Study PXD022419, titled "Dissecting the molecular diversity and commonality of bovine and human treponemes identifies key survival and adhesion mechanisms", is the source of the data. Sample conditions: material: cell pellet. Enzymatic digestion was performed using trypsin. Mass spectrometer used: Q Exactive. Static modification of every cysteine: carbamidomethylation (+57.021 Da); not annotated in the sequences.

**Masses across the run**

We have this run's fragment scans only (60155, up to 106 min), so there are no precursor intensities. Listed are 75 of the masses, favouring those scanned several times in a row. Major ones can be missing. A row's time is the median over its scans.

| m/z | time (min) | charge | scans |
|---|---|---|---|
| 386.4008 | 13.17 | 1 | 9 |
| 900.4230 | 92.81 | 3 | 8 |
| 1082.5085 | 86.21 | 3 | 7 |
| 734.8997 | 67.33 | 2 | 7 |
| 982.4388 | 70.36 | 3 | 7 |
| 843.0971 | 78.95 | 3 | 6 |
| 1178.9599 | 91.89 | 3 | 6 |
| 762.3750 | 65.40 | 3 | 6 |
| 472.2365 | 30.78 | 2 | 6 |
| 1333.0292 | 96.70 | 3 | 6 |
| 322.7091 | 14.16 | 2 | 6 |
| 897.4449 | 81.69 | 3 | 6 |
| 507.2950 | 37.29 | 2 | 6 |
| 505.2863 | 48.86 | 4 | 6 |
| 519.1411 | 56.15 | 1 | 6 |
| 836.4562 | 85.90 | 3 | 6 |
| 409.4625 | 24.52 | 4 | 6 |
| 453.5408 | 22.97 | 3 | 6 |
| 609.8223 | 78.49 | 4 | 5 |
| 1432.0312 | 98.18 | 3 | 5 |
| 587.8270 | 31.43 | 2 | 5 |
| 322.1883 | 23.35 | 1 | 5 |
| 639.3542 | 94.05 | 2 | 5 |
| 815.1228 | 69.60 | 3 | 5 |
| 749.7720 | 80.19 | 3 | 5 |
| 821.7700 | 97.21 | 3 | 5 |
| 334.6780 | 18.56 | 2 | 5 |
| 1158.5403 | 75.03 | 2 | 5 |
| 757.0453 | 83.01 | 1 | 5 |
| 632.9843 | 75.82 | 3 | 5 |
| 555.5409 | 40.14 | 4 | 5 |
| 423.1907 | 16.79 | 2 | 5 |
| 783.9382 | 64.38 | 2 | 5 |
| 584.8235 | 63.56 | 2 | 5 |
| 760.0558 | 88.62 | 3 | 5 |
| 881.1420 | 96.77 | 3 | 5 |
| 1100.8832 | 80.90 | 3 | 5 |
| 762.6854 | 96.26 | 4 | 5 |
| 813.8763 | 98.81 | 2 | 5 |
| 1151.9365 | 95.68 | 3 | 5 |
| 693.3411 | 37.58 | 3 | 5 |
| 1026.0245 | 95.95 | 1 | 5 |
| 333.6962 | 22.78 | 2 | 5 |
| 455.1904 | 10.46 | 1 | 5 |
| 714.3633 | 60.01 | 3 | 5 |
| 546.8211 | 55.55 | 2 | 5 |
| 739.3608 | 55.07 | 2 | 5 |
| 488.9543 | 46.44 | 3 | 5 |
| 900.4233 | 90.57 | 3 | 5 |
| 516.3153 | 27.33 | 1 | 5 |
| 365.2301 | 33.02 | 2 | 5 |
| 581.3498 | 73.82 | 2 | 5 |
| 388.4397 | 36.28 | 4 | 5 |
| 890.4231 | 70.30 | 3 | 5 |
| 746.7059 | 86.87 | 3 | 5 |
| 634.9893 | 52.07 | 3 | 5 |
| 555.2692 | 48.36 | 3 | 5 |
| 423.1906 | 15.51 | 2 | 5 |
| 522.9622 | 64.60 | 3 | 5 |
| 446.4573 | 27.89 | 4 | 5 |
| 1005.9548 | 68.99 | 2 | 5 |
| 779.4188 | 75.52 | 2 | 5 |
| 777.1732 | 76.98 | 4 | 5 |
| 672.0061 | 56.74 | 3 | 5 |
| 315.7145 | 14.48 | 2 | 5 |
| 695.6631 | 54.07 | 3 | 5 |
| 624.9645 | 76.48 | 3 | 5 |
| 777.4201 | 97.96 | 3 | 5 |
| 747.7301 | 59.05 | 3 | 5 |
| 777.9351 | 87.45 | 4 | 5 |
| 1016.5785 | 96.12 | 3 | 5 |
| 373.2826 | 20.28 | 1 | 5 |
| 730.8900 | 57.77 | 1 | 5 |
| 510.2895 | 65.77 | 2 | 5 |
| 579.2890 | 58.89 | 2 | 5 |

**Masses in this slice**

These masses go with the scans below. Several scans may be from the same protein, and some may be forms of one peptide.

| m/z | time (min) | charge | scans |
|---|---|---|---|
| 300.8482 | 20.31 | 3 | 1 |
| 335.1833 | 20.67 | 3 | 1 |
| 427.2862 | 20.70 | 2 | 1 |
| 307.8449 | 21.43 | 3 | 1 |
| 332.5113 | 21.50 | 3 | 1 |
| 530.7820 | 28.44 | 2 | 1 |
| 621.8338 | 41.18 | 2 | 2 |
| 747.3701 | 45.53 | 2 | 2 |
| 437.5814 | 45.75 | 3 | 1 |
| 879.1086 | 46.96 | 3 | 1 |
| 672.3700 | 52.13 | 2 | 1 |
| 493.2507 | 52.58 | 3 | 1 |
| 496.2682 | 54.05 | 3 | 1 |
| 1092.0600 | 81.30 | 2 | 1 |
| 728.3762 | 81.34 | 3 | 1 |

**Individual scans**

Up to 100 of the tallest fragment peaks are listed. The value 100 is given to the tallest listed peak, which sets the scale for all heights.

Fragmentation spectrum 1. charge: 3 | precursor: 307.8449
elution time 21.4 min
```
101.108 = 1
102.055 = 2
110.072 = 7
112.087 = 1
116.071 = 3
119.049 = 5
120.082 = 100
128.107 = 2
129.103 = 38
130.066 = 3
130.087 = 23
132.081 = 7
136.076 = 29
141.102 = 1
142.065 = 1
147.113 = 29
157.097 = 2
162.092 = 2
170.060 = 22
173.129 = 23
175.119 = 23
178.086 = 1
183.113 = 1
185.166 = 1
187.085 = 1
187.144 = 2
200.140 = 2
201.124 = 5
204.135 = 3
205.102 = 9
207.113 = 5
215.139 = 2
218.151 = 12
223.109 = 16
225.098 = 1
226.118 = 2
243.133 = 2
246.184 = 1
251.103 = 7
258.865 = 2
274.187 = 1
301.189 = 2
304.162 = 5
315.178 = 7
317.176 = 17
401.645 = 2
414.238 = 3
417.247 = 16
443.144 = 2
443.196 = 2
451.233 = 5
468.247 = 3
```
Possible sequences: no reliable match

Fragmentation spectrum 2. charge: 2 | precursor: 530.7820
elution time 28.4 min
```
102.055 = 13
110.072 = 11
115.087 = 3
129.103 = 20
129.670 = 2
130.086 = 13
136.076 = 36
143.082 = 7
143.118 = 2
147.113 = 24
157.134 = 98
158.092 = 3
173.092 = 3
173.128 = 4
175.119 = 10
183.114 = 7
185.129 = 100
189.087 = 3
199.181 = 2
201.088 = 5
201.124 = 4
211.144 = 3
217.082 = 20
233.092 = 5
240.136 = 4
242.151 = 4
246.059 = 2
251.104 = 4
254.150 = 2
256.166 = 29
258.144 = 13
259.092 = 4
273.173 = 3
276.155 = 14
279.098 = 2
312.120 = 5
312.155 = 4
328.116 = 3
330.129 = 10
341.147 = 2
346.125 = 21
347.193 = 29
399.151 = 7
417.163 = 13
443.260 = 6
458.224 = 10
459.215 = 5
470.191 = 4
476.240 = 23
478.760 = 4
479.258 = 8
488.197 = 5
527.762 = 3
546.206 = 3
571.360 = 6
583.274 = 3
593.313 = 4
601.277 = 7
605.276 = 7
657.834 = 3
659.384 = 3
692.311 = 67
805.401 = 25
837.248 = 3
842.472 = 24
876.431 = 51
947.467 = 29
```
Possible sequences:
1) IAALSEEAEK (confident, 99%)
From: Nuclease SbcCD subunit C (sbcC, A0AAE6M7S3, Treponema phagedenis)
Fragment matches: 185.129 (b2), 157.134 (a2), 692.311 (y6), 876.431 (y8), 347.193 (y3), 256.166 (b3), 947.467 (y9), 805.401 (y7), 147.113 (y1), 476.240 (y4), 346.125 (SEE internal), 217.082 (SE internal), 129.103 (y1-H2O), 276.155 (y2), 102.055 (imm(E)), 130.086 (y1-NH3), 258.144 (y2-H2O), 417.163 (SEEA internal), 330.129 (EEA internal), 458.224 (y4-H2O), 143.082 (AA internal), 183.114 (LS-H2O internal), 605.276 (y5), 459.215 (y4-NH3), 312.120 (EEA-H2O internal), 201.088 (EA internal), 259.092 (EE internal), 201.124 (LS internal), 173.128 (LS-CO internal), 115.087 (AA-CO internal), 173.092 (EA-CO internal), 189.087 (SE-CO internal), 328.116 (SEE-H2O internal)

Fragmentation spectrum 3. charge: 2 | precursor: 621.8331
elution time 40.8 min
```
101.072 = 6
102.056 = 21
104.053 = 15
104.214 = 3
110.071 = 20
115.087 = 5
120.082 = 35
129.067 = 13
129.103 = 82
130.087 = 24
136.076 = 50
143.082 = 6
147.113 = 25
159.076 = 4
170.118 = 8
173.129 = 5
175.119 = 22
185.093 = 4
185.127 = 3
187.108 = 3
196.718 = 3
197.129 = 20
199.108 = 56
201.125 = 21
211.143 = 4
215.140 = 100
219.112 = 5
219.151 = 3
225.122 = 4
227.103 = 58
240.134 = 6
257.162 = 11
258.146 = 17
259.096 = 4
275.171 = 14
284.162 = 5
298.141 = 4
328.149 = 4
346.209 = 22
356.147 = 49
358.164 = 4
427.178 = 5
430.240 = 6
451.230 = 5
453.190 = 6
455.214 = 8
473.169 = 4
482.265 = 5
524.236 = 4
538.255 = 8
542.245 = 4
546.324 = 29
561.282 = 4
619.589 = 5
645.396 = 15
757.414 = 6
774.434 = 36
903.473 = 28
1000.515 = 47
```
Possible sequences:
1) EIPEEVSLAQK (confident, 99%)
From: Nuclease SbcCD subunit C (sbcC, A0AAE6M7S3, Treponema phagedenis)
Fragment matches: 215.140 (a2), 129.103 (y1-H2O), 356.147 (PEE internal), 774.434 (y7), 546.324 (y5), 903.473 (y8), 147.113 (y1), 130.087 (y1-NH3), 346.209 (y3), 102.056 (a1), 258.146 (y2-NH3), 645.396 (y6), 275.171 (y2), 257.162 (y2-H2O), 455.214 (PEEV internal), 757.414 (y7-NH3), 101.072 (imm(Q)), 542.245 (PEEVS internal), 358.164 (EEV internal), 225.122 (b2-H2O)

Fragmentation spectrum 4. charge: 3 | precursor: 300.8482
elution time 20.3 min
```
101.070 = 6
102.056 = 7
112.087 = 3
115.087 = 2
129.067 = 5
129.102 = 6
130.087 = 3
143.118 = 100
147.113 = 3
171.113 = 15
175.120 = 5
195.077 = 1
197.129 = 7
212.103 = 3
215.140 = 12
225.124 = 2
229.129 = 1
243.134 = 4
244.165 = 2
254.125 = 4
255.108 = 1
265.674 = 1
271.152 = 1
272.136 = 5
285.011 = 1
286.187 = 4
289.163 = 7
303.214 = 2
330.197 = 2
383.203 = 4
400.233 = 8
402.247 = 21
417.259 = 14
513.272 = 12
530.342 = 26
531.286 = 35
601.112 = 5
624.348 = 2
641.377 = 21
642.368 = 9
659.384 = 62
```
Possible sequences:
1) AGIELNRK (confident, 99%)
From: Large ribosomal subunit protein bL20 (rplT, A0A0B7H092, Treponema phagedenis)
Fragment matches: 659.384 (y5), 530.342 (y4), 641.377 (y5-H2O), 417.259 (y3), 400.233 (y3-NH3), 102.056 (imm(E)), 101.070 (a2), 129.102 (y1-H2O), 129.067 (b2), 286.187 (y2-NH3), 147.113 (y1), 130.087 (y1-NH3), 112.087 (imm(R-NH3)), 303.214 (y2), 330.197 (y5++), 265.674 (y4++)

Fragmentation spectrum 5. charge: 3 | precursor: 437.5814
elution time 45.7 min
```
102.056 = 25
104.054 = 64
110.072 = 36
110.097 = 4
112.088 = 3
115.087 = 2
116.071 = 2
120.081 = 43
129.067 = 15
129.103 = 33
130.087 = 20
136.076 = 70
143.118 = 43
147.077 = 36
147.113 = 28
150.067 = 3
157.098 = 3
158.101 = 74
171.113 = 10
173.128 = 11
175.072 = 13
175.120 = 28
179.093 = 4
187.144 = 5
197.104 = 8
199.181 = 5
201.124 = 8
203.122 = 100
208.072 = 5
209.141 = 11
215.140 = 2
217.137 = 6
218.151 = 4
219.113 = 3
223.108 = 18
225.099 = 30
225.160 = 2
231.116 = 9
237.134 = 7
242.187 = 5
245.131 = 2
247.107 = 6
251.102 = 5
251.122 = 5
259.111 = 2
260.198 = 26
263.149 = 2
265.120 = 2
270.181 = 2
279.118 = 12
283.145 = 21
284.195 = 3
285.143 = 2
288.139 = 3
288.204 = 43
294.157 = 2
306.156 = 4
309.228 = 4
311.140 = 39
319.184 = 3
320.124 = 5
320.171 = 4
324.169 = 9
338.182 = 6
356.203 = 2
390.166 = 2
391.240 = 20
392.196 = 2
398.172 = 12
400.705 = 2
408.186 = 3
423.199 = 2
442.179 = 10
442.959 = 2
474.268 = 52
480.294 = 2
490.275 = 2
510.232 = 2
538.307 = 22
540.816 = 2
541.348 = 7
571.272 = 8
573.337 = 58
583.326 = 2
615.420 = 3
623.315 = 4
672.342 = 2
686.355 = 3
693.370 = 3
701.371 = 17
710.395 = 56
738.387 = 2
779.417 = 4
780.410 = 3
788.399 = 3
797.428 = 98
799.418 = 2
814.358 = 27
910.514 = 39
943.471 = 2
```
Possible sequences:
1) MVGIISHVGELR (confident, 99%)
From: Nuclease SbcCD subunit C (sbcC, A0AAE6M7S3, Treponema phagedenis)
Fragment matches: 203.122 (a2), 797.428 (y7), 104.054 (imm(M)), 573.337 (y5), 710.395 (y6), 474.268 (y4), 143.118 (GI-CO internal), 288.204 (y2), 910.514 (y8), 110.072 (imm(H)), 129.103 (VG-CO internal), 225.099 (SH internal), 175.120 (y1), 102.056 (imm(E)), 209.141 (HV-CO internal), 173.128 (IS-CO internal), 171.113 (GI internal), 231.116 (b2), 324.169 (SHV internal), 201.124 (IS internal), 197.104 (SH-CO internal), 237.134 (HV internal), 338.182 (ISH internal), 779.417 (y7-H2O), 306.156 (SHV-H2O internal), 320.171 (ISH-H2O internal), 112.088 (imm(R-NH3)), 157.098 (VG internal), 693.370 (y6-NH3), 288.139 (b3), 284.195 (GII internal), 583.326 (b6-H2O), 270.181 (VGI internal), 423.199 (HVGE internal), 540.816 (y10++), 294.157 (HVG internal)
Looks chimeric with: SSYFMLK [z=2] - 147.113 (y1), 175.072 (b2), 260.198 (y2), 391.240 (y3), 538.307 (y4), 701.371 (y5), 788.399 (y6)

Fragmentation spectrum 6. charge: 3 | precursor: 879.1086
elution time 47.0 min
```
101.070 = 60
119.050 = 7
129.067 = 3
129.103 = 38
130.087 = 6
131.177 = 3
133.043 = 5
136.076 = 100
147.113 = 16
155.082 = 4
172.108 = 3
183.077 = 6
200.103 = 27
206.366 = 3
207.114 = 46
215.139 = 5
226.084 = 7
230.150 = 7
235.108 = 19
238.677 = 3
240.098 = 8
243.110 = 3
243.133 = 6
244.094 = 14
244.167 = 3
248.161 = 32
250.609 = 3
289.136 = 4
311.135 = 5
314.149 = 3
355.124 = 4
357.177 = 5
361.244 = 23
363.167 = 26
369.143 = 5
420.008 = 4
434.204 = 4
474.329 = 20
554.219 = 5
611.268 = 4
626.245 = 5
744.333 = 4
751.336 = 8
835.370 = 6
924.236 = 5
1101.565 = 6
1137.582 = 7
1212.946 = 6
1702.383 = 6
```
Possible sequences:
1) YAQAQNELEACKQQEQEILLTK (fairly confident, 90%)
From: Nuclease SbcCD subunit C (sbcC, A0AAE6M7S3, Treponema phagedenis)
Fragment matches: 136.076 (imm(Y)), 101.070 (imm(Q)), 207.114 (a2), 129.103 (y1-H2O), 248.161 (y2), 200.103 (AQ internal), 363.167 (b3), 361.244 (y3), 474.329 (y4), 235.108 (b2), 147.113 (y1), 244.094 (NE internal), 226.084 (NE-H2O internal), 230.150 (y2-H2O), 243.133 (EL internal), 1101.565 (y18++), 130.087 (y1-NH3), 215.139 (LT internal), 133.043 (imm(C(cam))), 357.177 (NEL internal), 434.204 (b4), 289.136 (CK internal), 314.149 (AQN internal), 243.110 (QN internal), 172.108 (AQ-CO internal)

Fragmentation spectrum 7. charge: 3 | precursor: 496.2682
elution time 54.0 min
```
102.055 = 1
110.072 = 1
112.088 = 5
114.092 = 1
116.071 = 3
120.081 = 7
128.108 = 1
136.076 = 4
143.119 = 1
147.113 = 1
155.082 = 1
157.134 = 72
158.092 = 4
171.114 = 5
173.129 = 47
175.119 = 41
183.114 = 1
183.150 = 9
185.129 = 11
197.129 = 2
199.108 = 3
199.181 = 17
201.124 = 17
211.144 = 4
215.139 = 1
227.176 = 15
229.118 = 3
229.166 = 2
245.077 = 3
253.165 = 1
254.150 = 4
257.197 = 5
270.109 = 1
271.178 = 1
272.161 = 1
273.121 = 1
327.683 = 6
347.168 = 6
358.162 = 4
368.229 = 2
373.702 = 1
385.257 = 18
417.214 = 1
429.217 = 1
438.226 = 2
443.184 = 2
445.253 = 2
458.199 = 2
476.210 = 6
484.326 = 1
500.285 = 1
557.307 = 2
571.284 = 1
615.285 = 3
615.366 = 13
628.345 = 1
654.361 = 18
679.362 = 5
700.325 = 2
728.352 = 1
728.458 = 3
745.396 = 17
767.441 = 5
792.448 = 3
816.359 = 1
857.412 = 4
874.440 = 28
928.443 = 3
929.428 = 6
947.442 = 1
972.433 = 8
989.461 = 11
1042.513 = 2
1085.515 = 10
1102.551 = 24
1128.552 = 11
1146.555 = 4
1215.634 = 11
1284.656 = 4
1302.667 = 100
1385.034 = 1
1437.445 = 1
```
Possible sequences:
1) AISILDEIREGDR (confident, 99%)
From: Nuclease SbcCD subunit C (sbcC, A0AAE6M7S3, Treponema phagedenis)
Fragment matches: 1302.667 (y11), 157.134 (a2), 173.129 (IS-CO internal), 175.119 (y1), 874.440 (y7), 1102.551 (y9), 745.396 (y6), 199.181 (IL-CO internal), 201.124 (IS internal), 227.176 (IL internal), 185.129 (b2), 1215.634 (y10), 989.461 (y8), 1085.515 (y9-NH3), 972.433 (y8-NH3), 347.168 (y3), 476.210 (y4), 112.088 (imm(R-NH3)), 254.150 (b3-H2O), 857.412 (y7-NH3), 158.092 (y1-NH3), 358.162 (LDE internal), 1284.656 (y11-H2O), 615.285 (y5-NH3), 229.118 (LD internal), 245.077 (DE internal), 458.199 (y4-H2O), 272.161 (b3), 102.055 (imm(E)), 273.121 (y2-NH3), 183.114 (IS-H2O internal)

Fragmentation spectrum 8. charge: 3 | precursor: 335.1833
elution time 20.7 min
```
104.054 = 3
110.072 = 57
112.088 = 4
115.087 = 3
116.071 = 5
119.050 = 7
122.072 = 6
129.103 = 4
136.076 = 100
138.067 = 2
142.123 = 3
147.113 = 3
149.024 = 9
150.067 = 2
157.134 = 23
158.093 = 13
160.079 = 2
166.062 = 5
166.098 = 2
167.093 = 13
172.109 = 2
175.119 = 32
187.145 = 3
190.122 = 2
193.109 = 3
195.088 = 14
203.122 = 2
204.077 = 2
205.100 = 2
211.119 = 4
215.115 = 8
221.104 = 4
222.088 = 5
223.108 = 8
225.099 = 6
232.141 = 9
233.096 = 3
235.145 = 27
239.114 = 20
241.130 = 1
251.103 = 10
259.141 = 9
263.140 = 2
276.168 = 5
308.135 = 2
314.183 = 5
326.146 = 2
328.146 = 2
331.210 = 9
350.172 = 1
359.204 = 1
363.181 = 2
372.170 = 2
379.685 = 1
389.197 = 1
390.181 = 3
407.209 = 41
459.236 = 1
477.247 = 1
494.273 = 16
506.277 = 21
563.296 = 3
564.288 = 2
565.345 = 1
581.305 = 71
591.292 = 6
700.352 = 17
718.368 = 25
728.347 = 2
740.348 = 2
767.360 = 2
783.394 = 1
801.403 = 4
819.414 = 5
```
Possible sequences:
1) ALTHSYVGR (confident, 99%)
From: Large ribosomal subunit protein bL20 (rplT, A0A0B7H092, Treponema phagedenis)
Fragment matches: 136.076 (imm(Y)), 581.305 (y5), 110.072 (imm(H)), 175.119 (y1), 235.145 (YV-CO internal), 718.368 (y6), 157.134 (a2), 239.114 (TH internal), 700.352 (y6-H2O), 494.273 (y4), 158.093 (y1-NH3), 251.103 (SY internal), 331.210 (y3), 232.141 (y2), 215.115 (y2-NH3), 223.108 (SY-CO internal), 225.099 (HS internal), 314.183 (y3-NH3), 819.414 (y7), 221.104 (TH-H2O internal), 801.403 (y7-H2O), 211.119 (TH-CO internal), 112.088 (imm(R-NH3)), 563.296 (y5-H2O), 326.146 (THS internal), 263.140 (YV internal), 308.135 (THS-H2O internal), 350.172 (SYV internal), 477.247 (y4-NH3)

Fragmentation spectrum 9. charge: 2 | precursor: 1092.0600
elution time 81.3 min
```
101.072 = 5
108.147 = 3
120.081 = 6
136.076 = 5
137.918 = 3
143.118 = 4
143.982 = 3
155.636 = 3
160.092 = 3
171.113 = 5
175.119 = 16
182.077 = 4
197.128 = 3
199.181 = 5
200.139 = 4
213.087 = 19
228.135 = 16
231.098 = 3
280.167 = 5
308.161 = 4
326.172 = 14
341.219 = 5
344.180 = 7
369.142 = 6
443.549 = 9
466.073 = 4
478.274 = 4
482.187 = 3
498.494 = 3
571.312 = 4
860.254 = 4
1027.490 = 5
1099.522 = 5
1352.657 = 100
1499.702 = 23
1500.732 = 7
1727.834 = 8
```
Possible sequences:
1) ETLINLFPVETYTNLMER (fairly confident, 90%)
From: Nuclease SbcCD subunit C (sbcC, A0AAE6M7S3, Treponema phagedenis)
Fragment matches: 1352.657 (y11), 1499.702 (y12), 213.087 (b2-H2O), 228.135 (IN internal), 175.119 (y1), 326.172 (b3-H2O), 344.180 (b3), 120.081 (imm(F)), 136.076 (imm(Y)), 1027.490 (y8), 341.219 (LIN internal), 200.139 (IN-CO internal), 571.312 (b5), 231.098 (b2), 197.128 (PV internal)

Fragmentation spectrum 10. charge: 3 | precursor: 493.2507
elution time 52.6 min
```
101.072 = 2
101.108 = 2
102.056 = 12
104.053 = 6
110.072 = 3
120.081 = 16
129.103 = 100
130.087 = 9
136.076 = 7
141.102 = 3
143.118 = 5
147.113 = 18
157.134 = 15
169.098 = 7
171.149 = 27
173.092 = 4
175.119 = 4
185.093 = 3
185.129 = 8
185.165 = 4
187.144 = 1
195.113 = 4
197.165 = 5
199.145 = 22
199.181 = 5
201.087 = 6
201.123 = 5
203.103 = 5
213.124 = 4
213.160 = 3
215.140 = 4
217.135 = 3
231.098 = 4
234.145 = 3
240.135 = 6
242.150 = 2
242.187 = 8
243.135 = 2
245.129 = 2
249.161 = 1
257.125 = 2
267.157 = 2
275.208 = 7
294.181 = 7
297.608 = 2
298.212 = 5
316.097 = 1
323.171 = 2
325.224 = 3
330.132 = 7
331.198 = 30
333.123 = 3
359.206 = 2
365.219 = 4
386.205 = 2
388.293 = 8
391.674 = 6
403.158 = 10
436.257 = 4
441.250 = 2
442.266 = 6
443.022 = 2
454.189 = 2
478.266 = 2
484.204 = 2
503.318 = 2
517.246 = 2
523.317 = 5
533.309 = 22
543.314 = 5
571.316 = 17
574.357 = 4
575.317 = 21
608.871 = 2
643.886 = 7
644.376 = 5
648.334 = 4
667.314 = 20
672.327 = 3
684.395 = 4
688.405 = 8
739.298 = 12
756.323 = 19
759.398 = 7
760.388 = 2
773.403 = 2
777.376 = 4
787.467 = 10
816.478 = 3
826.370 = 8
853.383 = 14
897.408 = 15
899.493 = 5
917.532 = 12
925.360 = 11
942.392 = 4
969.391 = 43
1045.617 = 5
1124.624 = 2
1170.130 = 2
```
Possible sequences:
1) ALSNMAIEDPAAFK (confident, 99%)
From: Large ribosomal subunit protein bL20 (rplT, A0A0B7H092, Treponema phagedenis)
Fragment matches: 129.103 (y1-H2O), 533.309 (y5), 147.113 (y1), 120.081 (imm(F)), 157.134 (a2), 102.056 (imm(E)), 130.087 (y1-NH3), 185.129 (b2), 294.181 (y2), 104.053 (imm(M)), 365.219 (y3), 648.334 (y6), 436.257 (y4), 777.376 (y7), 517.246 (b5), 267.157 (y5++), 386.205 (b4), 101.108 (imm(K))

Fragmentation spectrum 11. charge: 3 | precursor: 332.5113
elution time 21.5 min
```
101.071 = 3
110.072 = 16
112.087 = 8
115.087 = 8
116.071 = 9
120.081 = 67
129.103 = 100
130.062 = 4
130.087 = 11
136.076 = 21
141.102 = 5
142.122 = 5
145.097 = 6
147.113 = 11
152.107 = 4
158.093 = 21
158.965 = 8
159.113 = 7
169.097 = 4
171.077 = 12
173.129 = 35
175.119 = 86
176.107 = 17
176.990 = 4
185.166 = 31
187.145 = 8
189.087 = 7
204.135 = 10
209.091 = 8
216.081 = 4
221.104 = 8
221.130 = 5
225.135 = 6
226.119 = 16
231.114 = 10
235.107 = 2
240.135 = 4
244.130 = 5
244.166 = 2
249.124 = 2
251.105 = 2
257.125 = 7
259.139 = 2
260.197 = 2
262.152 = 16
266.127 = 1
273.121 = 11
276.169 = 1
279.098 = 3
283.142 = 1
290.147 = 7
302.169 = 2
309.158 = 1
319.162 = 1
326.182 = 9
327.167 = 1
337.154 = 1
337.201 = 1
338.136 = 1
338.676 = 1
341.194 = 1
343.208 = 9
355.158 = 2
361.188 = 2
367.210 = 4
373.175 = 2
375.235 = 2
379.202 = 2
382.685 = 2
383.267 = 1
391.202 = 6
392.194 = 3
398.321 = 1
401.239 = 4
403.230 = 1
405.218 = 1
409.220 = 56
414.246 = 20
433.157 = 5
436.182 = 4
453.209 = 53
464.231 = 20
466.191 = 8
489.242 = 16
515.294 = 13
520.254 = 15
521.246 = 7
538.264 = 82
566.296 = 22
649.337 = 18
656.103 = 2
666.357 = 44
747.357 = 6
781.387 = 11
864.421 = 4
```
Possible sequences:
1) LTDKEFSR (confident, 99%)
From: Nuclease SbcCD subunit C (sbcC, A0AAE6M7S3, Treponema phagedenis)
Fragment matches: 175.119 (y1), 538.264 (y4), 120.081 (imm(F)), 409.220 (y3), 666.357 (y5), 158.093 (y1-NH3), 649.337 (y5-NH3), 262.152 (y2), 520.254 (y4-H2O), 781.387 (y6), 187.145 (a2), 112.087 (imm(R-NH3)), 864.421 (y7-H2O), 392.194 (y3-NH3), 382.685 (y6-NH3++), 302.169 (a3), 373.175 (DKE internal)

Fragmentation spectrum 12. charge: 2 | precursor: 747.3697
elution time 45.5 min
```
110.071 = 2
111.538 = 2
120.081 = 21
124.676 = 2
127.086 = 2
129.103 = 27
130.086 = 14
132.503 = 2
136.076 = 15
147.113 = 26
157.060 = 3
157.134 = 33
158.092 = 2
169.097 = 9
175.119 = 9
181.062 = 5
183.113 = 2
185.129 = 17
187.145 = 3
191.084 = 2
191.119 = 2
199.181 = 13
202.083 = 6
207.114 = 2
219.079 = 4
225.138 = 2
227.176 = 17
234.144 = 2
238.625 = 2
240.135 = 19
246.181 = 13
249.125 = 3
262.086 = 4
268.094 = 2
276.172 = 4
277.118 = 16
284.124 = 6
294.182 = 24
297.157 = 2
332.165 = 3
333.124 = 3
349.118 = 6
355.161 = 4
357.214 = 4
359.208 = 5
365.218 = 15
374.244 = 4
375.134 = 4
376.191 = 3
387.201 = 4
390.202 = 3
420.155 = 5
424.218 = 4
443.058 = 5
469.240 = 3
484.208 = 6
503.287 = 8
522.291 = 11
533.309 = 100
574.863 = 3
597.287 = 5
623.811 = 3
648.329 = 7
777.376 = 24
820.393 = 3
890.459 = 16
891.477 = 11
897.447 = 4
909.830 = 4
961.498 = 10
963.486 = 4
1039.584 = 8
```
Compared with scan 10, this peptide measures about 15.99 Da heavier. The peaks in common include that scan's b2, y1, y2, y3, y5, y6 and y7.
Possible sequences:
1) ALSNM(ox)AIEDPAAFK (confident, 99%)
From: Large ribosomal subunit protein bL20 (rplT, A0A0B7H092, Treponema phagedenis)
Fragment matches: 533.309 (y5), 157.134 (a2), 129.103 (y1-H2O), 147.113 (y1), 294.182 (y2), 777.376 (y7), 120.081 (imm(F)), 240.135 (PAA internal), 185.129 (b2), 890.459 (y8), 365.218 (y3), 130.086 (y1-NH3), 961.498 (y9), 169.097 (PA internal), 648.329 (y6), 284.124 (DPA internal), 202.083 (SN internal), 349.118 (SNM(ox) internal), 420.155 (SNM(ox)A internal), 262.086 (NM(ox) internal), 219.079 (M(ox)A internal), 276.172 (y2-H2O), 355.161 (DPAA internal), 387.201 (PAAF internal), 332.165 (M(ox)AI internal), 469.240 (b5-CH4SO), 333.124 (NM(ox)A internal), 191.084 (M(ox)A-CO internal)

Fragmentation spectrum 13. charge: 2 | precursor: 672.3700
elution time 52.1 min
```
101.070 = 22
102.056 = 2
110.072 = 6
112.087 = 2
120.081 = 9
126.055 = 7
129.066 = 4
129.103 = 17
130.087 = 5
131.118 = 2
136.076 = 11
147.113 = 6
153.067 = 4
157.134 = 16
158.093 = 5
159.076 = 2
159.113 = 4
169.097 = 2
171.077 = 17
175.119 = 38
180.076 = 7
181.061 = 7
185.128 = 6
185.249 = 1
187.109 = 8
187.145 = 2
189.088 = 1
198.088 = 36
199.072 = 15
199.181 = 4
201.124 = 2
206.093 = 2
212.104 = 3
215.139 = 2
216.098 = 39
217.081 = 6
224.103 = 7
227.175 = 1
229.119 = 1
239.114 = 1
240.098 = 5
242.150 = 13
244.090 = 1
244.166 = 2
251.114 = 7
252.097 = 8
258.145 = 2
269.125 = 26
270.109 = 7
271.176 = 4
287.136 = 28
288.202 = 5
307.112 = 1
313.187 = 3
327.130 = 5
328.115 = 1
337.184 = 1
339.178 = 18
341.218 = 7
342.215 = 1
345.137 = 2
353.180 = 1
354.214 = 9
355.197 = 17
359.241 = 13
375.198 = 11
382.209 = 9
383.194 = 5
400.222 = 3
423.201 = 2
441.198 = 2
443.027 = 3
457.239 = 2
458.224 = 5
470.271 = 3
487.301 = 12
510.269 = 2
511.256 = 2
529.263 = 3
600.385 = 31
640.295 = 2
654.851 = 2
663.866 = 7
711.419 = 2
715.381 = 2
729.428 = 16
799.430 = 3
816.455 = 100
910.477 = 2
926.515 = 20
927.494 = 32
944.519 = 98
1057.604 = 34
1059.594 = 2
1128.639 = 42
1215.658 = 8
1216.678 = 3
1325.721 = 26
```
Possible sequences:
1) QSAIQSELQALR (confident, 99%)
From: Nuclease SbcCD subunit C (sbcC, A0AAE6M7S3, Treponema phagedenis)
Fragment matches: 816.455 (y7), 944.519 (y8), 1128.639 (y10), 216.098 (b2), 175.119 (y1), 198.088 (b2-H2O), 1057.604 (y9), 927.494 (y8-NH3), 600.385 (y5), 287.136 (b3), 269.125 (b3-H2O), 101.070 (a1), 926.515 (y8-H2O), 729.428 (y6), 157.134 (AI-CO internal), 199.072 (b2-NH3), 359.241 (y3), 242.150 (IQ internal), 487.301 (y4), 382.209 (b4-H2O), 270.109 (b3-NH3), 217.081 (SE internal), 185.128 (AI internal), 383.194 (b4-NH3), 158.093 (y1-NH3), 288.202 (y2), 458.224 (IQSE internal), 271.176 (y2-NH3), 799.430 (y7-NH3), 400.222 (b4), 313.187 (AIQ internal), 470.271 (y4-NH3), 510.269 (b5-H2O), 102.056 (imm(E)), 159.076 (SA internal), 112.087 (imm(R-NH3)), 511.256 (b5-NH3), 711.419 (y6-H2O), 189.088 (SE-CO internal), 342.215 (y3-NH3)

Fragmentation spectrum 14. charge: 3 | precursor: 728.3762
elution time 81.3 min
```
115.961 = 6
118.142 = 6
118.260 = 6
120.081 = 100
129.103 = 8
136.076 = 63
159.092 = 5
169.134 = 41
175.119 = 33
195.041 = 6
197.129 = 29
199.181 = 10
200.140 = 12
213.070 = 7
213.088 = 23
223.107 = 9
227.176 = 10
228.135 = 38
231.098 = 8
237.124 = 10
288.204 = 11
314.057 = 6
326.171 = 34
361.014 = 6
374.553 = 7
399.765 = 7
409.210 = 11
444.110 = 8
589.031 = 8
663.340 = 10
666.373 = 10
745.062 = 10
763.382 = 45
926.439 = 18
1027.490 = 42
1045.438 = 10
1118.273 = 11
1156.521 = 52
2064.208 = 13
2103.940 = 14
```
The same neutral mass as scan 9, at another charge and at about the same time. The peaks in common include scan 9's b2, y1 and y8.
Possible sequences:
1) ETLINLFPVETYTNLMER (fairly confident, 90%)
From: Nuclease SbcCD subunit C (sbcC, A0AAE6M7S3, Treponema phagedenis)
Fragment matches: 120.081 (imm(F)), 136.076 (imm(Y)), 1156.521 (y9), 763.382 (y6), 1027.490 (y8), 169.134 (PV-CO internal), 228.135 (IN internal), 326.171 (b3-H2O), 175.119 (y1), 197.129 (PV internal), 213.088 (b2-H2O), 926.439 (y7), 200.140 (IN-CO internal), 227.176 (LI internal), 199.181 (LI-CO internal), 231.098 (b2)

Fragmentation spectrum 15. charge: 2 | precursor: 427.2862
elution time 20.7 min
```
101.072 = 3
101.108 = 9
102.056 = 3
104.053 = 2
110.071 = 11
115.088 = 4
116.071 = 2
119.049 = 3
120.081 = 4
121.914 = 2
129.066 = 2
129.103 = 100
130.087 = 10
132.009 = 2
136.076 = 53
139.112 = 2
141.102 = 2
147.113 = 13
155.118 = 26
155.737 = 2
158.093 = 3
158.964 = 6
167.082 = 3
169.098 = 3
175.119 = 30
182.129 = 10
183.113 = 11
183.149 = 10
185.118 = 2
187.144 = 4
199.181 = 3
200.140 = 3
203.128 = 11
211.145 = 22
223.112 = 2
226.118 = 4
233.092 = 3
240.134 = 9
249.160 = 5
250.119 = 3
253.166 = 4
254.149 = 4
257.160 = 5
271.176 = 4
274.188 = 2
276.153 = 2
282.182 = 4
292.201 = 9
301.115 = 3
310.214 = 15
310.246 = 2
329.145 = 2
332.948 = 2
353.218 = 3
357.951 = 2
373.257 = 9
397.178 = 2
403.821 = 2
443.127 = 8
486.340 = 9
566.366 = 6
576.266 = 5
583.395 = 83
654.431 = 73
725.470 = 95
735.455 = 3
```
Possible sequences:
1) KAAPLVVR (confident, 99%)
From: Nuclease SbcCD subunit C (sbcC, A0AAE6M7S3, Treponema phagedenis)
Fragment matches: 725.470 (y7), 583.395 (y5), 654.431 (y6), 175.119 (y1), 211.145 (PL internal), 310.214 (PLV internal), 183.113 (b2-NH3), 183.149 (PL-CO internal), 182.129 (b2-H2O), 240.134 (AAP internal), 101.108 (a1), 292.201 (y5++), 373.257 (y3), 486.340 (y4), 566.366 (y5-NH3), 257.160 (y2-NH3), 271.176 (b3), 282.182 (b6-NH3++), 254.149 (b3-NH3), 253.166 (b3-H2O), 158.093 (y1-NH3), 353.218 (AAPL internal), 169.098 (AP internal), 200.140 (b2), 274.188 (y2), 141.102 (AP-CO internal)

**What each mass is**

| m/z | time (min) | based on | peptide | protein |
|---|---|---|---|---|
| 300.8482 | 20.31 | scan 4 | AGIELNRK | rplT |
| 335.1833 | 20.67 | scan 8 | ALTHSYVGR | rplT |
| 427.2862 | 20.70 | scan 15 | KAAPLVVR | sbcC |
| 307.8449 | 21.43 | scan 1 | not assigned | - |
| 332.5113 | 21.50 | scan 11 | LTDKEFSR | sbcC |
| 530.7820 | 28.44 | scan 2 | IAALSEEAEK | sbcC |
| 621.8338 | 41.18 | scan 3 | EIPEEVSLAQK | sbcC |
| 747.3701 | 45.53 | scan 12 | ALSNM(ox)AIEDPAAFK | rplT |
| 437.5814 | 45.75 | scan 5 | MVGIISHVGELR | sbcC |
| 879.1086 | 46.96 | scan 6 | YAQAQNELEACKQQEQEILLTK | sbcC |
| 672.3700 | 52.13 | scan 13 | QSAIQSELQALR | sbcC |
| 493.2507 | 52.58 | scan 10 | ALSNMAIEDPAAFK | rplT |
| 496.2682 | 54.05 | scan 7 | AISILDEIREGDR | sbcC |
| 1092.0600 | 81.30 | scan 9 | ETLINLFPVETYTNLMER | sbcC |
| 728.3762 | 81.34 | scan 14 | ETLINLFPVETYTNLMER | sbcC |

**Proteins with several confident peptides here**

- Scans 2, 3, 5, 6, 7, 9, 11, 13, 14 and 15: 9 peptides of Nuclease SbcCD subunit C (sbcC, A0AAE6M7S3, Treponema phagedenis). These scans cover residues 105-115, 141-148, 170-187, 263-284, 292-299, 597-606, 711-722 and 984-1008 of its 1029 residues.
- Scans 4, 8, 10 and 12: 3 peptides of Large ribosomal subunit protein bL20 (rplT, A0A0B7H092, Treponema phagedenis). These scans cover residues 42-50 and 86-107 of its 119 residues.